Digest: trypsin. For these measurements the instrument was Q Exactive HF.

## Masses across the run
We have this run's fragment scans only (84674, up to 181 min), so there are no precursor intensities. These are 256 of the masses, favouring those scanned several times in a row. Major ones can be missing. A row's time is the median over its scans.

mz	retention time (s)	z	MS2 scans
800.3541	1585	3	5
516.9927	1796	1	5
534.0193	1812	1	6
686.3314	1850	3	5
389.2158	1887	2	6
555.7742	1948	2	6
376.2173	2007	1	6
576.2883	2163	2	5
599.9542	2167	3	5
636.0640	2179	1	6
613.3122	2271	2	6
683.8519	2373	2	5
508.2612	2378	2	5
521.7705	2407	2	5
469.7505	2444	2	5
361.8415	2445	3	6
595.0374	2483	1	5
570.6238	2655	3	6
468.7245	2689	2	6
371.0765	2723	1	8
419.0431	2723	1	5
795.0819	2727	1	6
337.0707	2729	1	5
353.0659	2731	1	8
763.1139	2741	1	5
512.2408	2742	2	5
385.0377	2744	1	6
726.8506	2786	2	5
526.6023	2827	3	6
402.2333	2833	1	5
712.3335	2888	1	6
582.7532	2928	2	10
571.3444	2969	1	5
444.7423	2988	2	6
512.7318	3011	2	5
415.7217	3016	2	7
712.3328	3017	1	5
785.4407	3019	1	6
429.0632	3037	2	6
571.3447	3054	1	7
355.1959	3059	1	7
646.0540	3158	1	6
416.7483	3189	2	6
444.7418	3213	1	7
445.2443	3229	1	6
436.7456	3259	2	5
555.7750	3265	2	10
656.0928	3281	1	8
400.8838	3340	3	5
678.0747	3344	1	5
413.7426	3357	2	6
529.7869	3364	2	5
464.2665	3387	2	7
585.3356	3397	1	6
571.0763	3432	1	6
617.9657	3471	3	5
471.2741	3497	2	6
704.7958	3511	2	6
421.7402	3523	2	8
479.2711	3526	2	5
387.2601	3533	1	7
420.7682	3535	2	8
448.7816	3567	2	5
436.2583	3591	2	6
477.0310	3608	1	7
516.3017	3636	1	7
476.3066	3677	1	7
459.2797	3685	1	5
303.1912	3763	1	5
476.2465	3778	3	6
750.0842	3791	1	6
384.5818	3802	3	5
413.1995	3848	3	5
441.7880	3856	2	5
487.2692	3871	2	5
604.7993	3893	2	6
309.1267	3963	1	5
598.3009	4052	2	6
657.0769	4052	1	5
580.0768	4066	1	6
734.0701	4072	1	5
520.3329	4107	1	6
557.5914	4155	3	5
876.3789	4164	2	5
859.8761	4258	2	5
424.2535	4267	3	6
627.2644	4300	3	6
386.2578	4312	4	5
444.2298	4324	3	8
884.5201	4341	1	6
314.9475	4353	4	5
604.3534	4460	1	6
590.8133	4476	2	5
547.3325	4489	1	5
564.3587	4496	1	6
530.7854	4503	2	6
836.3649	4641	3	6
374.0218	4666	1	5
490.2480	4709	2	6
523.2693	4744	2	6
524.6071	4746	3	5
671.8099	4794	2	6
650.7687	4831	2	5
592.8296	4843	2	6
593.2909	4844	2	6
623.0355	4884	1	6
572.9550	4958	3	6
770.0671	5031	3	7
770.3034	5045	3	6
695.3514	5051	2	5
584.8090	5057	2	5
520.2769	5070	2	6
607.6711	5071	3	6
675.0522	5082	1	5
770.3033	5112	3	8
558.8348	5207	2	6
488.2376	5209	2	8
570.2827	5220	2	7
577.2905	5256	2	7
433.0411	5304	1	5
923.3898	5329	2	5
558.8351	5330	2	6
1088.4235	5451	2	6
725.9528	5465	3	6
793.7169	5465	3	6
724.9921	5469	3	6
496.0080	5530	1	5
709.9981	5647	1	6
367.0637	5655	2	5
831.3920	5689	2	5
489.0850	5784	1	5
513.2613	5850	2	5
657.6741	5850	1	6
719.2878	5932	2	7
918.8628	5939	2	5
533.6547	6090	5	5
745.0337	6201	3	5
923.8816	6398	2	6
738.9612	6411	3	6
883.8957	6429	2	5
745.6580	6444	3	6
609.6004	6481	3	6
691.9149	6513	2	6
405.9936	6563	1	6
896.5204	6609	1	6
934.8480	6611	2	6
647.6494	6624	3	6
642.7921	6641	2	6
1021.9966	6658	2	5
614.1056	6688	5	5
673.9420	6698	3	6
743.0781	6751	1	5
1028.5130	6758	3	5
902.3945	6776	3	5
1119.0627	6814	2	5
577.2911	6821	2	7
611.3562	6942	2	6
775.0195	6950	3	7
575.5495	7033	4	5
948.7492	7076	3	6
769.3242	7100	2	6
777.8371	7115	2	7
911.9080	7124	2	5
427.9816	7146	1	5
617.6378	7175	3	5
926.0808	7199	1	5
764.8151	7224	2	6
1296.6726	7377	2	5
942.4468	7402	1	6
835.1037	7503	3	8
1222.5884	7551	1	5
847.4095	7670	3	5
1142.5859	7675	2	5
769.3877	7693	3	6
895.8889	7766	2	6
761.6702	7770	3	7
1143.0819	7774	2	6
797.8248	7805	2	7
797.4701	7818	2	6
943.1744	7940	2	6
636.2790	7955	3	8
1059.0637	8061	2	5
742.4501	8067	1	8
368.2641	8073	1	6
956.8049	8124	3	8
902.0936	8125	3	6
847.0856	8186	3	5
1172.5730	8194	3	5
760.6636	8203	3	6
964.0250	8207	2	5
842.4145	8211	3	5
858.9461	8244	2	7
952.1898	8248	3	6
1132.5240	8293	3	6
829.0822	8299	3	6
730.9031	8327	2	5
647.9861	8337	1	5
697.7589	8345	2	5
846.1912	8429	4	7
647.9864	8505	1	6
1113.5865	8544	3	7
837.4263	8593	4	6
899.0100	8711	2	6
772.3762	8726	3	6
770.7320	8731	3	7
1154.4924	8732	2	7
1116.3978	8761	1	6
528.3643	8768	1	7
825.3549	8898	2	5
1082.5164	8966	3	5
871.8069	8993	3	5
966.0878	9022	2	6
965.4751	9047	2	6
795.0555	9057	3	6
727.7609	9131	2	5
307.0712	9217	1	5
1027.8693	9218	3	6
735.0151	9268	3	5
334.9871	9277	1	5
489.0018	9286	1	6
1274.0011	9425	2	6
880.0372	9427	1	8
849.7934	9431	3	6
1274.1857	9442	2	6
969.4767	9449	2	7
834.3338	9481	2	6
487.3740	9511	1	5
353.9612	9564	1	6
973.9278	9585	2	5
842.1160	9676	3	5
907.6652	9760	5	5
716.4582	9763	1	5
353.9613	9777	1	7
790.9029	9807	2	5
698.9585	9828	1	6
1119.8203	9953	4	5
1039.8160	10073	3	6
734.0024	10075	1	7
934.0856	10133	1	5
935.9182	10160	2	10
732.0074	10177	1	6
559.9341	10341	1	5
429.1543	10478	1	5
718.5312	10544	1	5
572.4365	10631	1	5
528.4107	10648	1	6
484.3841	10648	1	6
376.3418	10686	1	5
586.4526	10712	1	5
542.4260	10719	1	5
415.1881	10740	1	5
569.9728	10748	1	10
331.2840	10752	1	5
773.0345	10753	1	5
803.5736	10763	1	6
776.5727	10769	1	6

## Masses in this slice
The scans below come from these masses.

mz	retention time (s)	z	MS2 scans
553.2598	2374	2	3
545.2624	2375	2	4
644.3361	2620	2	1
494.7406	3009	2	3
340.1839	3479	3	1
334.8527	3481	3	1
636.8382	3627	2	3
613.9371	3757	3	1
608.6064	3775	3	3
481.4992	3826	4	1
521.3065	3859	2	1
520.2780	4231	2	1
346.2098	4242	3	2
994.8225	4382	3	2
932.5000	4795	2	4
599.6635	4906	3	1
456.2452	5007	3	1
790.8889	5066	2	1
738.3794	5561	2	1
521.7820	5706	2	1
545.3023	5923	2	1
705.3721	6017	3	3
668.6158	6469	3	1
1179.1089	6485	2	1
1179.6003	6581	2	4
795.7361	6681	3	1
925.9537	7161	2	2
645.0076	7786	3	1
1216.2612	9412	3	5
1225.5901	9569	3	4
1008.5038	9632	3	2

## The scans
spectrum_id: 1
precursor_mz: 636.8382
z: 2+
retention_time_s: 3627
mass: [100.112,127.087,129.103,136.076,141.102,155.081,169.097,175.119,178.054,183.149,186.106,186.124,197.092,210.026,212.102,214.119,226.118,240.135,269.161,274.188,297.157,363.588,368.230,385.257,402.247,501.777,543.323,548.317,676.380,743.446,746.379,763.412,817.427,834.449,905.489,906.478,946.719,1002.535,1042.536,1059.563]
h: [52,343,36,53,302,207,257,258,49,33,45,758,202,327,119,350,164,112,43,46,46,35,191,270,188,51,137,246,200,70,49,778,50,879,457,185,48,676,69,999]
Marked peaks: int(GP-CO) at 127.087 | imm. Y at 136.076 | int(PA-CO) at 141.102 | int(GP) at 155.081 | int(PA) at 169.097 | y1 at 175.119 | a2 at 186.124 | b2-NH3 at 197.092 | b2 at 214.119 | int(GPA) at 226.118 | int(PAA) at 240.135 | int(GPAA) at 297.157 | y3-NH3 at 368.230 | y3 at 385.257 | y9++ at 501.777 | y4 at 548.317 | y5 at 676.380 | y6-NH3 at 746.379 | y6 at 763.412 | y7-NH3 at 817.427 | y7 at 834.449 | y8 at 905.489 | y9 at 1002.535 | y10-NH3 at 1042.536 | y10 at 1059.563
Candidate: NVGPAASQYPLR (prob. 0.99)

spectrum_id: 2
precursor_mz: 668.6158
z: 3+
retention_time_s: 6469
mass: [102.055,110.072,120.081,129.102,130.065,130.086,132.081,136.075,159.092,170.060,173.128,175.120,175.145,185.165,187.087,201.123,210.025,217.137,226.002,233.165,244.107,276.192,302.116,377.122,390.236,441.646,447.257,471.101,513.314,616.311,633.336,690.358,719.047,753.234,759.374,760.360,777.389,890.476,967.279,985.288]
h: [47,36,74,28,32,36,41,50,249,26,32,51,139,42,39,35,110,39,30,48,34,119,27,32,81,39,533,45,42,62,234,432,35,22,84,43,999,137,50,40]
Marked peaks: no assignments
Candidate: no peptide assigned

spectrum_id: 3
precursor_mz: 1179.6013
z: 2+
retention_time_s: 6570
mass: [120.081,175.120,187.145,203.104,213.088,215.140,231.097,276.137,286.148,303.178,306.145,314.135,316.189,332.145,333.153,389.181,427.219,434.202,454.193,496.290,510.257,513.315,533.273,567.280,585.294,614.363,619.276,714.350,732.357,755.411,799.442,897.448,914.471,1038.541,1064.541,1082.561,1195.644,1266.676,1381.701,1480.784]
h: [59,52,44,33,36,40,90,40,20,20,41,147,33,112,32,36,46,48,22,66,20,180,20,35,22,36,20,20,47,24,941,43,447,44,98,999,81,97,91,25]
Marked peaks: imm. F at 120.081 | y1 at 175.120 | int(TI-CO) at 187.145 | a2 at 203.104 | b2-H2O at 213.088 | int(TI) at 215.140 | b2 at 231.097 | int(FQ) at 276.137 | y2-NH3 at 286.148 | y2 at 303.178 | int(TGF) at 306.145 | b3-H2O at 314.135 | int(TIT) at 316.189 | b3 at 332.145 | int(GFQ) at 333.153 | b4-H2O at 427.219 | int(TGFQ) at 434.202 | y4-NH3 at 496.290 | y4 at 513.315 | b6-H2O at 585.294 | y5 at 614.363 | b7-H2O at 732.357 | y7 at 799.442 | y8-NH3 at 897.448 | y8 at 914.471 | y10 at 1082.561 | y11 at 1195.644 | y12 at 1266.676 | y13 at 1381.701 | y14 at 1480.784
Candidate: TETITGFQVDAIPAN[+0.9840]GQTPIQR (prob. 0.98)

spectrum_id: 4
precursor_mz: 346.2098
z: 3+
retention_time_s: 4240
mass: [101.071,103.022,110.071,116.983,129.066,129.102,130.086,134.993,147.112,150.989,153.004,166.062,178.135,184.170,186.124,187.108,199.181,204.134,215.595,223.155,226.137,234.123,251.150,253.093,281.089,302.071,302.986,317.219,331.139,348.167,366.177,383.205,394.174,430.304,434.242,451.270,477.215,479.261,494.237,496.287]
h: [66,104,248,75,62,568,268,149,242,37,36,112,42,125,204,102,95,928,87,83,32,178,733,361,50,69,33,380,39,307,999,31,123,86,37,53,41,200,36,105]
Marked peaks: imm. Q at 101.071 | imm. H at 110.071 | y1-H2O at 129.102 | y1-NH3 at 130.086 | y1 at 147.112 | y2-H2O at 186.124 | y2-NH3 at 187.108 | y2 at 204.134 | a2 at 223.155 | b2 at 251.150 | int(HD) at 253.093 | y3 at 317.219 | b3-H2O at 348.167 | b3 at 366.177 | y4 at 430.304 | a4 at 451.270 | b4 at 479.261 | int(HDLQ) at 494.237
Candidate: LHDLQLLGK (prob. 0.99)

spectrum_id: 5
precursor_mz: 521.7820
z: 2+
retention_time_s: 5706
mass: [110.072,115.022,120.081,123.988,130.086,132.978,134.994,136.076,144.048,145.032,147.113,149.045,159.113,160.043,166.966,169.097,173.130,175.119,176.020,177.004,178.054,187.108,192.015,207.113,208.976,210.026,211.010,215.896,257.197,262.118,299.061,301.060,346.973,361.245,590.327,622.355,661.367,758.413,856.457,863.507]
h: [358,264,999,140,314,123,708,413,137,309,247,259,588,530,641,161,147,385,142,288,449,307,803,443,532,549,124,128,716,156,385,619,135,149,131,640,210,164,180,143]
Marked peaks: imm. F at 120.081 | y1-NH3 at 130.086 | y1 at 147.113 | a2 at 159.113 | b2-H2O at 169.097 | b2 at 187.108 | y3 at 361.245 | y5 at 622.355 | y7 at 856.457
Candidate: VSSFFNTLK (prob. 0.98)

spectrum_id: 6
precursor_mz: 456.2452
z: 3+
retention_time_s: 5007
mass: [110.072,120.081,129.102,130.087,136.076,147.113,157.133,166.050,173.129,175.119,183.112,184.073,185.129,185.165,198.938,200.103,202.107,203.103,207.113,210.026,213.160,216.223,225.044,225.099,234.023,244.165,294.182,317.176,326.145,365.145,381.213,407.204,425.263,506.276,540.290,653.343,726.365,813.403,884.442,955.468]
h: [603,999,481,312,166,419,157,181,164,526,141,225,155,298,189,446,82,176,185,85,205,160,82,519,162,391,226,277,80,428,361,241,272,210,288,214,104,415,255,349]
Marked peaks: imm. H at 110.072 | y1 at 175.119 | b2 at 200.103 | y6++ at 407.204 | y3 at 425.263 | y4 at 540.290 | y5 at 726.365 | y6 at 813.403 | y7 at 884.442 | y8 at 955.468
Candidate: AQVLAASWDLHR (prob. 0.99)

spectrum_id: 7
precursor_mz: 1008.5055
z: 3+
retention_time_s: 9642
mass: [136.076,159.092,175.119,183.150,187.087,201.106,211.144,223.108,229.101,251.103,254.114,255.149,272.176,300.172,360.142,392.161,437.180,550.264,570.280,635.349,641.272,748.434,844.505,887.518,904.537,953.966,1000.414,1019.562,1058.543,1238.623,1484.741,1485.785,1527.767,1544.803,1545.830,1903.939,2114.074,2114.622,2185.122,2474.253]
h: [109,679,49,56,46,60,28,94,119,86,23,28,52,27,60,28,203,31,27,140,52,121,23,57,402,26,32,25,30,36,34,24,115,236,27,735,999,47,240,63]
Marked peaks: imm. Y at 136.076 | imm. W at 159.092 | y1 at 175.119 | int(PL-CO) at 183.150 | int(PM-CO) at 201.106 | int(PL) at 211.144 | a2 at 223.108 | int(PM) at 229.101 | b2 at 251.103 | int(WL-CO) at 272.176 | int(WL) at 300.172 | int(PMM) at 360.142 | b3 at 437.180 | b4 at 550.264 | int(PLPMM) at 570.280 | y5 at 635.349 | y7-NH3 at 887.518 | y7 at 904.537 | y8 at 1019.562 | y13-NH3 at 1527.767 | y13 at 1544.803 | y16 at 1903.939 | y18 at 2114.074 | y19 at 2185.122 | y22 at 2474.253
Candidate: SYWLSTTAPLPMMPVAEEDIRPYISR (prob. 0.90)

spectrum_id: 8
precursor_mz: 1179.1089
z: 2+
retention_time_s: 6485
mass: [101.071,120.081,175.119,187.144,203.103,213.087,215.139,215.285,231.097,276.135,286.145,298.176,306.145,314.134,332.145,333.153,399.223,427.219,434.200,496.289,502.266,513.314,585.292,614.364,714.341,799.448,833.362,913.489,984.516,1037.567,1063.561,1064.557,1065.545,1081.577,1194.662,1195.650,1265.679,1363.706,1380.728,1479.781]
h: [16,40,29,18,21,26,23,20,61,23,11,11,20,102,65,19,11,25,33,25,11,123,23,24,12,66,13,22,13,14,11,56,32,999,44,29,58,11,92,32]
Relative to scan 3, this peptide measures about 0.98 Da lighter. Shared peaks include scan 3's b2, b3, y1, y4, y5 and y7. Shifted by that mass: scan 3's y8 to 913.489, y10 to 1081.577, y11 to 1194.662, y13 to 1380.728, y14 to 1479.781.
Marked peaks: imm. Q at 101.071 | imm. F at 120.081 | y1 at 175.119 | int(TI-CO) at 187.144 | a2 at 203.103 | b2-H2O at 213.087 | int(TI) at 215.139 | b2 at 231.097 | int(FQ) at 276.135 | int(TGF) at 306.145 | b3-H2O at 314.134 | b3 at 332.145 | int(GFQ) at 333.153 | int(VDAI) at 399.223 | b4-H2O at 427.219 | y4-NH3 at 496.289 | y4 at 513.314 | b6-H2O at 585.292 | y5 at 614.364 | y7 at 799.448 | y8 at 913.489 | y9 at 984.516 | y10-H2O at 1063.561 | y10-NH3 at 1064.557 | y10 at 1081.577 | y11 at 1194.662 | y13-NH3 at 1363.706 | y13 at 1380.728 | y14 at 1479.781
Candidate: TETITGFQVDAIPANGQTPIQR (prob. 0.99)

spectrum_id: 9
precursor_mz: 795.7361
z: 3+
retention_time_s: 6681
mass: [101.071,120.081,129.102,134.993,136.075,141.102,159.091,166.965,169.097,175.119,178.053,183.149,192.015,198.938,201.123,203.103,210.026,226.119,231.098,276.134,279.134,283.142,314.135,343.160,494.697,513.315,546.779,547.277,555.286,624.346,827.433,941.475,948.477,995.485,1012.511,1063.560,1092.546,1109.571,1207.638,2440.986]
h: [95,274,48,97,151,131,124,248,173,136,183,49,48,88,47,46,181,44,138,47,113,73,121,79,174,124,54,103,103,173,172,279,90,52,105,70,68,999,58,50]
Marked peaks: imm. Q at 101.071 | imm. F at 120.081 | int(PA-CO) at 141.102 | int(PA) at 169.097 | y1 at 175.119 | a2 at 203.103 | b2 at 231.098 | int(FQ) at 276.134 | b3-H2O at 314.135 | int(QVD) at 343.160 | y4 at 513.315 | y10-NH3++ at 546.779 | y10++ at 555.286 | y5-H2O at 624.346 | y7 at 827.433 | y8 at 941.475 | y9-NH3 at 995.485 | y9 at 1012.511 | y10-NH3 at 1092.546 | y10 at 1109.571
Candidate: TETITGFQVDAIPANGQT[+27.9949]PIQR (prob. 0.40); something unlisted (prob. 0.60)

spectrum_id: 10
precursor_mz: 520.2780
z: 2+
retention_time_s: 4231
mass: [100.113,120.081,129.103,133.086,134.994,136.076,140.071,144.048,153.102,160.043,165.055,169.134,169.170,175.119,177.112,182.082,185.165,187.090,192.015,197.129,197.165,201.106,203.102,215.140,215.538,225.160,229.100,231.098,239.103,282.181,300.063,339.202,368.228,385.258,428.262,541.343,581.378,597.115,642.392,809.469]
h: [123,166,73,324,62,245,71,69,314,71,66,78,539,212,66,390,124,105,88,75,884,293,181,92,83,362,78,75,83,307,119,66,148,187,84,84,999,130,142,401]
Marked peaks: y1 at 175.119 | a2 at 203.102 | b2 at 231.098 | y3-NH3 at 368.228 | y3 at 385.258 | y5 at 581.378 | y7 at 809.469
Candidate: TEPMPVPLR (prob. 0.90)

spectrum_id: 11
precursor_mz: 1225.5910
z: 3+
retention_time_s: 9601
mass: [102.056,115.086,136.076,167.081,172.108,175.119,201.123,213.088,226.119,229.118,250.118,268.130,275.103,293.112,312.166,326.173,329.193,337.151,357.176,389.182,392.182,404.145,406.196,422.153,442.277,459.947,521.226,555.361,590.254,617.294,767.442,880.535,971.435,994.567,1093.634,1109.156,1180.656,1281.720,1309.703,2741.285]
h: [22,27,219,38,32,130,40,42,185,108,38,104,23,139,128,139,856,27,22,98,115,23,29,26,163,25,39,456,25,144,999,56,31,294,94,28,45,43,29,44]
Marked peaks: imm. E at 102.056 | imm. Y at 136.076 | y1 at 175.119 | int(LS) at 201.123 | int(PD) at 213.088 | int(PQ) at 226.119 | int(LD) at 229.118 | int(EY-H2O) at 275.103 | int(EY) at 293.112 | y3-NH3 at 312.166 | int(DLP) at 326.173 | y3 at 329.193 | int(PSTA) at 357.176 | int(PQY) at 389.182 | int(YLD) at 392.182 | int(EYE-H2O) at 404.145 | int(YEL) at 406.196 | int(EYE) at 422.153 | y4 at 442.277 | y5 at 555.361 | int(PQYLD) at 617.294 | y7 at 767.442 | y9 at 994.567 | y10 at 1093.634 | y12 at 1281.720
Candidate: [+28.0313]-VEYELSEEGDEPQYLDLPSTATSVNIPDLLPGR (prob. 0.40); something unlisted (prob. 0.60)

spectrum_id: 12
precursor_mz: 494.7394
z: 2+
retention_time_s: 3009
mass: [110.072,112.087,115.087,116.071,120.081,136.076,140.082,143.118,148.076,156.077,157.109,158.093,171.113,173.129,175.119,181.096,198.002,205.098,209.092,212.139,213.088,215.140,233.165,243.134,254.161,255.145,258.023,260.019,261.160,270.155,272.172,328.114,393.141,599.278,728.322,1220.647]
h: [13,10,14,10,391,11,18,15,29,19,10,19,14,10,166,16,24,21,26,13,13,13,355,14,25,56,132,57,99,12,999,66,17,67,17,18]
Marked peaks: imm. R-NH3 at 112.087 | imm. F at 120.081 | y1-H2O at 157.109 | y1-NH3 at 158.093 | y1 at 175.119 | int(PD) at 213.088 | int(LE-CO) at 215.140 | a2 at 233.165 | int(LE) at 243.134 | y2-H2O at 254.161 | y2-NH3 at 255.145 | b2 at 261.160 | y2 at 272.172 | int(PDD) at 328.114 | y5 at 599.278 | y6 at 728.322
Candidate: FLEPDDPR (prob. 0.98)

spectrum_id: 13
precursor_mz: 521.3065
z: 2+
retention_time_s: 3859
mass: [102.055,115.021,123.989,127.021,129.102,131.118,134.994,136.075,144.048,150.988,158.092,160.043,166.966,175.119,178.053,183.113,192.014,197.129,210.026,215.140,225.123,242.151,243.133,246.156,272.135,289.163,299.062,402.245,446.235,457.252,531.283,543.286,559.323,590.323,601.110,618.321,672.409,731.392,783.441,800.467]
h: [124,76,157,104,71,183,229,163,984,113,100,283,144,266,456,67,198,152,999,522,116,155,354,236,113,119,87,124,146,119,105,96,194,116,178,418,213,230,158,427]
Marked peaks: imm. E at 102.055 | y1-NH3 at 158.092 | y1 at 175.119 | b2-NH3 at 225.123 | b2 at 242.151 | y2 at 246.156 | y4 at 446.235 | y5 at 559.323 | y6 at 672.409 | y7-NH3 at 783.441 | y7 at 800.467
Candidate: LQQLLAEAR (prob. 0.99)

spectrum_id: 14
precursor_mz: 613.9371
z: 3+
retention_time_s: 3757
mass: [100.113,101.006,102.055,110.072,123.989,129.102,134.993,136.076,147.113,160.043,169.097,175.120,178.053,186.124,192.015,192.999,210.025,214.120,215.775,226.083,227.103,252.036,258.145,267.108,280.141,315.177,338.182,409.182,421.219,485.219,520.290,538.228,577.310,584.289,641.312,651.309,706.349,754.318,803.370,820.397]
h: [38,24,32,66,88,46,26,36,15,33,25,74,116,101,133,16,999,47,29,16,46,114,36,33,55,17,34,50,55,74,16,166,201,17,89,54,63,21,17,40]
Marked peaks: imm. E at 102.055 | imm. H at 110.072 | imm. Y at 136.076 | y1 at 175.120 | b3 at 280.141 | y2 at 338.182 | b4 at 409.182 | y3-CH4SO at 421.219 | y3 at 485.219 | y4-CH4SO at 520.290 | b5 at 538.228 | y5-CH4SO at 577.310 | y4 at 584.289 | y5 at 641.312 | b6 at 651.309 | y6-CH4SO at 706.349 | b7 at 754.318 | y7-CH4SO at 820.397
Candidate: AAHEEICTTNEGVM[+15.9949]YR (prob. 0.90)

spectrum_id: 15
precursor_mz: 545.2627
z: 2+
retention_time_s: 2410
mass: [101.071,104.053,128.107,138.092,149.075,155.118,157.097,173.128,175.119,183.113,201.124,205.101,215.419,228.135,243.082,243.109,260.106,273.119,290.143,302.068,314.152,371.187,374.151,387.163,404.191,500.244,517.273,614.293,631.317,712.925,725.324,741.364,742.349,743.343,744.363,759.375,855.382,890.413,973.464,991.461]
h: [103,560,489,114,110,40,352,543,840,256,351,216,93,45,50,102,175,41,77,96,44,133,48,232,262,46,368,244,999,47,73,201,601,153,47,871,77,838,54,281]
Marked peaks: a1 at 101.071 | imm. M at 104.053 | y1 at 175.119 | int(NL) at 228.135 | int(QN) at 243.109 | int(MQ) at 260.106 | y2-NH3 at 273.119 | y2 at 290.143 | y6-H2O++ at 371.187 | int(MQN) at 374.151 | y3-NH3 at 387.163 | y3 at 404.191 | y4-NH3 at 500.244 | y4 at 517.273 | y5-NH3 at 614.293 | y5 at 631.317 | y6-H2O at 741.364 | y6-NH3 at 742.349 | y6 at 759.375 | y7 at 890.413
Candidate: QAMQNLNDR (prob. 0.90)

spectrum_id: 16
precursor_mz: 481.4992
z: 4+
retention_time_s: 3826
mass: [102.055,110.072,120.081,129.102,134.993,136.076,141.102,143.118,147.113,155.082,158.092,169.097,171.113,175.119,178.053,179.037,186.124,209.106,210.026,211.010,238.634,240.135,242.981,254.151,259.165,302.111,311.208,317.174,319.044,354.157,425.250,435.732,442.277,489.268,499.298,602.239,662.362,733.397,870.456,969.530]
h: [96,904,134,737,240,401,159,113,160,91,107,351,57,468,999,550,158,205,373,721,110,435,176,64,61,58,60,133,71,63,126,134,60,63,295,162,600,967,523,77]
Marked peaks: imm. H at 110.072 | imm. Y at 136.076 | b3-H2O++ at 141.102 | a2 at 143.118 | int(GP) at 155.082 | y1-NH3 at 158.092 | int(PA) at 169.097 | b2 at 171.113 | y1 at 175.119 | int(GK) at 186.124 | int(PAA) at 240.135 | y4-NH3 at 425.250 | y8++ at 435.732 | y4 at 442.277 | y5 at 499.298 | y6 at 662.362 | y7 at 733.397 | y8 at 870.456 | y9 at 969.530
Candidate: IGKDDADPAAVHAYGPGLR (prob. 0.90)

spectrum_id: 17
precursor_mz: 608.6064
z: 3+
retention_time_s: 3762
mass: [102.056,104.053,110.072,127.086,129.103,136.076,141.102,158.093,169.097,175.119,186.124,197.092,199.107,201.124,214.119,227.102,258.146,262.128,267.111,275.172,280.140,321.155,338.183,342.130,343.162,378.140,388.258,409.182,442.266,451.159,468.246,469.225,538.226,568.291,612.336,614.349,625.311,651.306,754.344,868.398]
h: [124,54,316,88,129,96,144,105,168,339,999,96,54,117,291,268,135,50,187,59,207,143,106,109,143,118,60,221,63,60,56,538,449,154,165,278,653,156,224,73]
Against scan 14, the neutral mass is about 15.99 Da lighter. Recurring here: that scan's b3, b4, b5, b6, y1 and y2. Shifted by that mass: scan 14's y3 to 469.225, y4 to 568.291, y5 to 625.311.
Marked peaks: imm. E at 102.056 | imm. M at 104.053 | imm. H at 110.072 | imm. Y at 136.076 | y1-NH3 at 158.093 | y1 at 175.119 | b3-H2O at 262.128 | b3 at 280.140 | y2-NH3 at 321.155 | y2 at 338.183 | b4 at 409.182 | y3 at 469.225 | b5 at 538.226 | y4 at 568.291 | y5 at 625.311 | b6 at 651.306 | y6 at 754.344 | y7 at 868.398
Candidate: AAHEEICTTNEGVMYR (prob. 0.90)

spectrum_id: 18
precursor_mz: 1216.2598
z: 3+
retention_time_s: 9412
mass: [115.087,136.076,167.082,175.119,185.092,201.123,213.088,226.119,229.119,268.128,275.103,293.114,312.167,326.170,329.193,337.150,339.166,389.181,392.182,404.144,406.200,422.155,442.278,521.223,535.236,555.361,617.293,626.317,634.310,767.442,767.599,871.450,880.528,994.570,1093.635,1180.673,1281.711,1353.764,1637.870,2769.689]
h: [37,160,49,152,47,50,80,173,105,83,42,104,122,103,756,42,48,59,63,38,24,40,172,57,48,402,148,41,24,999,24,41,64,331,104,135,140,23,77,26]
Marked peaks: imm. Y at 136.076 | int(PS-H2O) at 167.082 | y1 at 175.119 | int(PS) at 185.092 | a2 at 201.123 | int(PD) at 213.088 | int(PQ) at 226.119 | b2 at 229.119 | int(EY-H2O) at 275.103 | int(EY) at 293.114 | y3-NH3 at 312.167 | int(DLP) at 326.170 | y3 at 329.193 | int(PQY) at 389.181 | b3 at 392.182 | int(EYE-H2O) at 404.144 | int(YEL) at 406.200 | int(EYE) at 422.155 | y4 at 442.278 | b4 at 521.223 | int(EYEL) at 535.236 | y5 at 555.361 | int(PQYLD) at 617.293 | b5 at 634.310 | y7 at 767.442 | y8 at 880.528 | y9 at 994.570 | y10 at 1093.635 | y11 at 1180.673 | y12 at 1281.711 | y16 at 1637.870
Candidate: VEYELSEEGDEPQYLDLPSTATSVNIPDLLPGR (prob. 0.90)

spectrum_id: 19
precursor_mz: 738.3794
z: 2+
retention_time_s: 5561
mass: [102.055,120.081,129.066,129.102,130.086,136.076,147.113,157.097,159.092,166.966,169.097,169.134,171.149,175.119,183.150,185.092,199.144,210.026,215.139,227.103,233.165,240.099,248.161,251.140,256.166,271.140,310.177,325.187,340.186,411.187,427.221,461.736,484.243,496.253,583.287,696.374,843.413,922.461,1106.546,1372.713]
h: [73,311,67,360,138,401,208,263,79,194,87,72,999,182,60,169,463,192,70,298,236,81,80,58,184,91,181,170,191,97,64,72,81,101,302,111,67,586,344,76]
Marked peaks: imm. E at 102.055 | y1-H2O at 129.102 | y1-NH3 at 130.086 | imm. Y at 136.076 | y1 at 147.113 | int(VG) at 157.097 | imm. W at 159.092 | a2 at 171.149 | int(PS) at 185.092 | b2 at 199.144 | int(PE) at 227.103 | b3 at 256.166 | int(VGN) at 271.140 | y2 at 310.177 | int(PEI) at 340.186 | int(PSPE) at 411.187 | int(SPEI) at 427.221 | y7++ at 461.736 | y3 at 496.253 | y4 at 583.287 | y5 at 696.374 | y7 at 922.461 | y9 at 1106.546
Candidate: VVGNPSPEISWYK (prob. 0.99)

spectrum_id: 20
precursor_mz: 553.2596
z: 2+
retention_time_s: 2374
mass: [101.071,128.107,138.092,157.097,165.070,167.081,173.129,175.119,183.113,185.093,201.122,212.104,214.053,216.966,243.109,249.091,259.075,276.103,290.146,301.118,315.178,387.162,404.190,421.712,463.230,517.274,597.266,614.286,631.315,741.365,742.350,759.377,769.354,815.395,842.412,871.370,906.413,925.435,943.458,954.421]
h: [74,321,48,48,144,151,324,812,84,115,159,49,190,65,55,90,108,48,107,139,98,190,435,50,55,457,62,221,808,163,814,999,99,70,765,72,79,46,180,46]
Compared with scan 15, this peptide measures about 15.99 Da heavier. The peaks in common include that scan's y1, y2, y3, y4, y5 and y6. Moved by the same mass: scan 15's y7 to 906.413.
Marked peaks: a1 at 101.071 | y1 at 175.119 | int(QN) at 243.109 | int(M[+15.9949]Q) at 276.103 | y2 at 290.146 | y3-NH3 at 387.162 | y3 at 404.190 | y4 at 517.274 | y5-NH3 at 614.286 | y5 at 631.315 | y6-H2O at 741.365 | y6-NH3 at 742.350 | y6 at 759.377 | y7-CH4SO at 842.412 | y7 at 906.413
Candidate: QAM[+15.9949]QNLNDR (prob. 0.90)

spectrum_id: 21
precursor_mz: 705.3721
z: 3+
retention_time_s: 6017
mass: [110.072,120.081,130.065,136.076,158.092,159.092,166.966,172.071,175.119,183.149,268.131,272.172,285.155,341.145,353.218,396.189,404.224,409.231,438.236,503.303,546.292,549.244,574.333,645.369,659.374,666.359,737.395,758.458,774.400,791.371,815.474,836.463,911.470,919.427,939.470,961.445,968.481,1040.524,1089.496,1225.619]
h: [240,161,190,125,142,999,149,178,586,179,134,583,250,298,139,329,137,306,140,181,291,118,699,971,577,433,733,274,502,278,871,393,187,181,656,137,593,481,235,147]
Marked peaks: y1-NH3 at 158.092 | y1 at 175.119 | int(P[+15.9949]GP) at 268.131 | b5 at 396.189 | y4 at 404.224 | int(P[+15.9949]GPLG) at 438.236 | y6 at 574.333 | y7 at 645.369 | y8 at 758.458 | b9 at 791.371 | y9 at 815.474 | b11 at 919.427 | b13 at 1089.496
Candidate: GAP[+15.9949]GPQGPP[+15.9949]GAP[+15.9949]GPLGIAGLTGAR (prob. 0.30); something unlisted (prob. 0.70)

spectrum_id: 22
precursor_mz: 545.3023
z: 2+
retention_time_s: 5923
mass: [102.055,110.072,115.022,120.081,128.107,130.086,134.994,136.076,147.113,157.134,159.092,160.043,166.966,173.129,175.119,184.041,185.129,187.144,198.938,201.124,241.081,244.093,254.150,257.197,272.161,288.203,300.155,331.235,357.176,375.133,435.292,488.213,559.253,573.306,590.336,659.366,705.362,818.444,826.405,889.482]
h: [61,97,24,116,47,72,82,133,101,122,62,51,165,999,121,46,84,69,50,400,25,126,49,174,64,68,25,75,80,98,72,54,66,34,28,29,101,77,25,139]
Marked peaks: y1-NH3 at 130.086 | y1 at 147.113 | int(LA-CO) at 157.134 | a2 at 173.129 | int(LA) at 185.129 | b2 at 201.124 | int(DQ) at 244.093 | b3-H2O at 254.150 | b3 at 272.161 | int(ALD) at 300.155 | y3 at 331.235 | int(LDQ) at 357.176 | int(DQM) at 375.133 | y5-NH3 at 573.306 | y5 at 590.336 | y6 at 705.362 | y7 at 818.444 | y8 at 889.482
Candidate: SLALDQMLAK (prob. 0.99)

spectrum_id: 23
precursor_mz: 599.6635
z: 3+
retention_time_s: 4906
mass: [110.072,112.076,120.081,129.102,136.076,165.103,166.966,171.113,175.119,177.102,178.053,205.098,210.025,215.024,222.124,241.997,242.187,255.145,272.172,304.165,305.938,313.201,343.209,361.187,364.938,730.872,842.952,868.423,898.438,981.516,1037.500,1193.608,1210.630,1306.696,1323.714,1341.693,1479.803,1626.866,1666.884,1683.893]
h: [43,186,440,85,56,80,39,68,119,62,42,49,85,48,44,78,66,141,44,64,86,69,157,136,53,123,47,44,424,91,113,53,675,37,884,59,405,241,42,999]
Marked peaks: imm. F at 120.081 | b2 at 171.113 | y1 at 175.119 | int(GF-CO) at 177.102 | int(GF) at 205.098 | y2-NH3 at 255.145 | y2 at 272.172 | int(FK[+27.9949]) at 304.165 | int(GVR) at 313.201 | y3 at 343.209 | int(GFK[+27.9949]) at 361.187 | y9 at 898.438 | y12-NH3 at 1193.608 | y12 at 1210.630 | y13-NH3 at 1306.696 | y13 at 1323.714 | y14 at 1479.803 | y15 at 1626.866 | y16 at 1683.893
Candidate: IGFK[+27.9949]LGVRPSQGGEAPR (prob. 0.50); [+27.9949]-IGFKLGVRPSQGGEAPR (prob. 0.35)
Same sequence; the site is what is uncertain.

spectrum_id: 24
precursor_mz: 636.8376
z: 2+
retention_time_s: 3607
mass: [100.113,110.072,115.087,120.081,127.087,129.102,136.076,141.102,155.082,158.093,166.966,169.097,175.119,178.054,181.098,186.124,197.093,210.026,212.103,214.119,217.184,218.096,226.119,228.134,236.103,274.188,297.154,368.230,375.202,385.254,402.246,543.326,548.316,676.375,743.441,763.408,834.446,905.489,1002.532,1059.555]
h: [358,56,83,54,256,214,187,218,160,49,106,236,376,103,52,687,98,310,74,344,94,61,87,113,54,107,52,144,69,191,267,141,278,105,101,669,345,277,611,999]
Same precursor as scan 1 and at about the same time. Recurring here: that scan's y3, y4, y5, y6, y7, y8, y9 and y10.
Marked peaks: int(GP-CO) at 127.087 | imm. Y at 136.076 | int(PA-CO) at 141.102 | int(GP) at 155.082 | y1-NH3 at 158.093 | int(PA) at 169.097 | y1 at 175.119 | a2 at 186.124 | b2-NH3 at 197.093 | b2 at 214.119 | int(GPA) at 226.119 | int(GPAA) at 297.154 | y3-NH3 at 368.230 | y3 at 385.254 | y4 at 548.316 | y5 at 676.375 | y6 at 763.408 | y7 at 834.446 | y8 at 905.489 | y9 at 1002.532 | y10 at 1059.555
Candidate: NVGPAASQYPLR (prob. 0.99)

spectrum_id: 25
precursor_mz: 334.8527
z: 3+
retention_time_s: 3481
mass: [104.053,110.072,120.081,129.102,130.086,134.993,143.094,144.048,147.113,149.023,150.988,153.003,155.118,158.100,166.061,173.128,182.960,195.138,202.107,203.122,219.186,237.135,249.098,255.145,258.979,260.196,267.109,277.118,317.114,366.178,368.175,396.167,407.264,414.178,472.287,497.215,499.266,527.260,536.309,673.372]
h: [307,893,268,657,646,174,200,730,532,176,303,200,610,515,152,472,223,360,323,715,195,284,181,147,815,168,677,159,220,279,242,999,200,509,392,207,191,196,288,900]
Marked peaks: imm. M at 104.053 | imm. H at 110.072 | imm. F at 120.081 | y1-H2O at 129.102 | y1-NH3 at 130.086 | y1 at 147.113 | a2 at 203.122 | y2 at 260.196 | int(VHE) at 366.178 | int(MVH) at 368.175 | int(HEF-H2O) at 396.167 | y3 at 407.264 | int(HEF) at 414.178 | int(MVHE) at 497.215 | int(HEFI) at 527.260 | y4 at 536.309 | y5 at 673.372
Candidate: VMVHEFIK (prob. 0.99)

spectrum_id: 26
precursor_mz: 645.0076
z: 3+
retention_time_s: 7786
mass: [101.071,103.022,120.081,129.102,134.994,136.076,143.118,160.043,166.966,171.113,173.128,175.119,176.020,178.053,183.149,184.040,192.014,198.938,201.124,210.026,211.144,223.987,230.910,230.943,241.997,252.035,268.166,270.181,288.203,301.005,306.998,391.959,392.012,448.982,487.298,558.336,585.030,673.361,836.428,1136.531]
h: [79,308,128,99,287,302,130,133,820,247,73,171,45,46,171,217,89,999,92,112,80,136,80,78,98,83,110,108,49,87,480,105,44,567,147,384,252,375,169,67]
Marked peaks: imm. Q at 101.071 | imm. F at 120.081 | imm. Y at 136.076 | a2 at 143.118 | b2 at 171.113 | y1 at 175.119 | int(PIG) at 268.166 | b3 at 270.181 | y2 at 288.203 | y4 at 487.298 | y5 at 558.336 | y6 at 673.361 | y7 at 836.428 | y10 at 1136.531
Candidate: VAVFPIGIGDQYDAAQLR (prob. 0.99)

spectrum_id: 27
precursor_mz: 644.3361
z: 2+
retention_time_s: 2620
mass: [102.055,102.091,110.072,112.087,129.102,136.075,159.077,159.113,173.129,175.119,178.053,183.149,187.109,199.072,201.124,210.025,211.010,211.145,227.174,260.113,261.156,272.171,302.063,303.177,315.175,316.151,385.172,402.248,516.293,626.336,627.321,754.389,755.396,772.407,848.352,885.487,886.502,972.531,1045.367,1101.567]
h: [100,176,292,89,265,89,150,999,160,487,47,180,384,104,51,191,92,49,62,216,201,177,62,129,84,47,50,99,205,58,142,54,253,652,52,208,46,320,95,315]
Marked peaks: imm. E at 102.055 | imm. R-NH3 at 112.087 | a2 at 159.113 | int(SL-CO) at 173.129 | y1 at 175.119 | b2 at 187.109 | int(SL) at 201.124 | y2 at 303.177 | b3 at 316.151 | b4-H2O at 385.172 | y3 at 402.248 | y4 at 516.293 | y5-NH3 at 627.321 | y6 at 772.407 | y7 at 885.487 | y8 at 972.531 | y9 at 1101.567
Candidate: SVESLQQNVQR (prob. 0.99)

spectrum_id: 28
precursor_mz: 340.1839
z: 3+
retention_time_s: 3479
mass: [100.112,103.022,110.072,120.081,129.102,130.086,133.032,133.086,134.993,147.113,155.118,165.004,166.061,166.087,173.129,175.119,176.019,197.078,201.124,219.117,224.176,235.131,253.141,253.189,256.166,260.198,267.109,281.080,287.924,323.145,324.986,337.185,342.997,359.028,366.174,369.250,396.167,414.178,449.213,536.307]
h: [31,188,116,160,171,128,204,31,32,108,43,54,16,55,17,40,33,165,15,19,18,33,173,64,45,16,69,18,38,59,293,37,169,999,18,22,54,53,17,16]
Compared with scan 25, this peptide measures about 15.99 Da heavier. The peaks in common include that scan's y1, y2 and y4.
Marked peaks: imm. H at 110.072 | imm. F at 120.081 | y1-H2O at 129.102 | y1-NH3 at 130.086 | y1 at 147.113 | a2 at 219.117 | y2 at 260.198 | y5++ at 337.185 | y4 at 536.307
Candidate: VM[+15.9949]VHEFIK (prob. 0.98)

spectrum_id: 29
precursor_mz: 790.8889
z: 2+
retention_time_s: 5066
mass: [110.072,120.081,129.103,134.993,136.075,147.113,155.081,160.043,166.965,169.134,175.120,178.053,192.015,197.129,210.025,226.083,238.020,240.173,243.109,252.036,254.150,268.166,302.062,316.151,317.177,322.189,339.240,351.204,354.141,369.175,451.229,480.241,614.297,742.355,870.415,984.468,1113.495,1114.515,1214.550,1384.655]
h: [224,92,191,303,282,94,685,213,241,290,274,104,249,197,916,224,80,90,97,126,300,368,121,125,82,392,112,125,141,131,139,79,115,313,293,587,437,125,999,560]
Marked peaks: imm. F at 120.081 | imm. Y at 136.075 | int(PG) at 155.081 | a2 at 169.134 | y1 at 175.120 | b2 at 197.129 | int(NQ) at 243.109 | b3 at 254.150 | int(PGL) at 268.166 | y2 at 322.189 | y3 at 451.229 | y4 at 614.297 | y5 at 742.355 | y6 at 870.415 | y7 at 984.468 | y8 at 1113.495 | y9 at 1214.550 | y11 at 1384.655
Candidate: VPGLTENQQYEFR (prob. 0.99)

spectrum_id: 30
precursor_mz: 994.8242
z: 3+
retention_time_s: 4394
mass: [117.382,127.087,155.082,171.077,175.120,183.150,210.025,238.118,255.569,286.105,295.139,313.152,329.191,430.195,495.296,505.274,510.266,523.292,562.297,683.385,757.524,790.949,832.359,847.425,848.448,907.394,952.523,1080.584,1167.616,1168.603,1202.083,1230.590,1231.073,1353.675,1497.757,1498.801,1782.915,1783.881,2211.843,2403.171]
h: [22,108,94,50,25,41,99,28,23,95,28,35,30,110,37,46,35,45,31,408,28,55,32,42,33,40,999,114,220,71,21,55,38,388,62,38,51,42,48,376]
Marked peaks: a2 at 127.087 | b2 at 155.082 | int(P[+15.9949]G) at 171.077 | y1 at 175.120 | b3-H2O at 238.118 | int(P[+15.9949]GD) at 286.105 | b4-H2O at 295.139 | b4 at 313.152 | y3 at 329.191 | int(DKGE) at 430.195 | a6 at 495.296 | b6-H2O at 505.274 | b6 at 523.292 | b7-H2O at 562.297 | y7 at 683.385 | b10 at 847.425 | y10 at 952.523 | y12 at 1080.584 | y13 at 1167.616 | y26++ at 1202.083 | y27++ at 1230.590 | y15 at 1353.675 | y26 at 2403.171
Candidate: GPTGPIGPP[+15.9949]GP[+15.9949]AGQP[+15.9949]GDKGESGAP[+15.9949]GVP[+15.9949]GIAGPR (prob. 0.30); GPTGPIGP[+15.9949]P[+15.9949]GPAGQP[+15.9949]GDKGESGAP[+15.9949]GVP[+15.9949]GIAGPR (prob. 0.10); something unlisted (prob. 0.60)
Same sequence; the site is what is uncertain.

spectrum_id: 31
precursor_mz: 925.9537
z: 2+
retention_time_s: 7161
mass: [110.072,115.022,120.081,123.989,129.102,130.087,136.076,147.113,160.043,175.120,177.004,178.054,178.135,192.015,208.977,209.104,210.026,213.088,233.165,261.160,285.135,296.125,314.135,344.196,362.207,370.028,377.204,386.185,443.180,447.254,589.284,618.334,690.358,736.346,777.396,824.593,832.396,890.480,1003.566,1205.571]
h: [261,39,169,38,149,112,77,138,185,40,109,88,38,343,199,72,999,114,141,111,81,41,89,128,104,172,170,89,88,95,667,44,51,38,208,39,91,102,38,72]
Marked peaks: imm. H at 110.072 | imm. F at 120.081 | y1-H2O at 129.102 | y1-NH3 at 130.087 | y1 at 147.113 | a2 at 233.165 | b2 at 261.160 | int(PDT-H2O) at 296.125 | int(PDT) at 314.135 | b3-H2O at 344.196 | b3 at 362.207 | y3 at 377.204 | int(TFH) at 386.185 | int(PDTE) at 443.180 | y5 at 589.284 | y13-H2O++ at 736.346 | b7 at 832.396 | y11 at 1205.571
Candidate: LFTFHADICTLPDTEK (prob. 0.90)

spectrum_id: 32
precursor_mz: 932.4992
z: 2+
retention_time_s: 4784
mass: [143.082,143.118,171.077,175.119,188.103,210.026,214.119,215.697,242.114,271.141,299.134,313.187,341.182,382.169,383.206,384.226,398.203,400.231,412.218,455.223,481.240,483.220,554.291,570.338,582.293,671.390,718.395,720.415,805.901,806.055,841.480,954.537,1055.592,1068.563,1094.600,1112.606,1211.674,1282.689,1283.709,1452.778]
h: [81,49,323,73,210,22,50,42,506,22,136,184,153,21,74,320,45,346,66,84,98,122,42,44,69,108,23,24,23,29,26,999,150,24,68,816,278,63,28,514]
Marked peaks: int(P[+15.9949]G-CO) at 143.082 | a2 at 143.118 | int(P[+15.9949]G) at 171.077 | y1 at 175.119 | int(P[+15.9949]GA) at 242.114 | int(GAP[+15.9949]G) at 299.134 | a4 at 313.187 | b4 at 341.182 | y3-NH3 at 383.206 | a5 at 384.226 | int(P[+15.9949]GAVG) at 398.203 | y3 at 400.231 | b5 at 412.218 | int(P[+15.9949]GAP[+15.9949]GA) at 483.220 | a7 at 554.291 | y5 at 570.338 | b7 at 582.293 | y6 at 671.390 | y8 at 841.480 | y9 at 954.537 | y10 at 1055.592 | y11-H2O at 1094.600 | y11 at 1112.606 | y12 at 1211.674 | y15 at 1452.778
Candidate: GLP[+15.9949]GAP[+15.9949]GAVGTP[+15.9949]GITGIPQR (prob. 0.70); something unlisted (prob. 0.30)

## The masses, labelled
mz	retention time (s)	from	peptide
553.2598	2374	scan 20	QAM[+15.9949]QNLNDR
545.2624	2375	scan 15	QAMQNLNDR
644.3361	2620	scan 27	SVESLQQNVQR
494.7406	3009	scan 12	FLEPDDPR
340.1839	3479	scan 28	VM[+15.9949]VHEFIK
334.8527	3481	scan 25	VMVHEFIK
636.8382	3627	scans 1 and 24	NVGPAASQYPLR
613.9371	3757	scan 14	AAHEEICTTNEGVM[+15.9949]YR
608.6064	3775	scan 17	AAHEEICTTNEGVMYR
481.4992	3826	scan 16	IGKDDADPAAVHAYGPGLR
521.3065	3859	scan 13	LQQLLAEAR
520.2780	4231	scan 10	TEPMPVPLR
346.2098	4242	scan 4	LHDLQLLGK
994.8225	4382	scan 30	GPTGPIGPP[+15.9949]GP[+15.9949]AGQP[+15.9949]GDKGESGAP[+15.9949]GVP[+15.9949]GIAGPR (only a guess)
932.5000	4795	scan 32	GLP[+15.9949]GAP[+15.9949]GAVGTP[+15.9949]GITGIPQR (uncertain)
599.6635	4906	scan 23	IGFK[+27.9949]LGVRPSQGGEAPR (site uncertain)
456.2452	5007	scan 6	AQVLAASWDLHR
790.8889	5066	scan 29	VPGLTENQQYEFR
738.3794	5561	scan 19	VVGNPSPEISWYK
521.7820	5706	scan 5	VSSFFNTLK
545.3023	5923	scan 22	SLALDQMLAK
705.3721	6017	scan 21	GAP[+15.9949]GPQGPP[+15.9949]GAP[+15.9949]GPLGIAGLTGAR (only a guess)
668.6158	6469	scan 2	unknown
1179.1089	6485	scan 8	TETITGFQVDAIPANGQTPIQR
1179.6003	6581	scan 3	TETITGFQVDAIPAN[+0.9840]GQTPIQR
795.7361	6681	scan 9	TETITGFQVDAIPANGQT[+27.9949]PIQR (only a guess)
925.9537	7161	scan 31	LFTFHADICTLPDTEK
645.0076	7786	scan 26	VAVFPIGIGDQYDAAQLR
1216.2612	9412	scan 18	VEYELSEEGDEPQYLDLPSTATSVNIPDLLPGR
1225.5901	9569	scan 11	[+28.0313]-VEYELSEEGDEPQYLDLPSTATSVNIPDLLPGR (only a guess)
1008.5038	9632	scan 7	SYWLSTTAPLPMMPVAEEDIRPYISR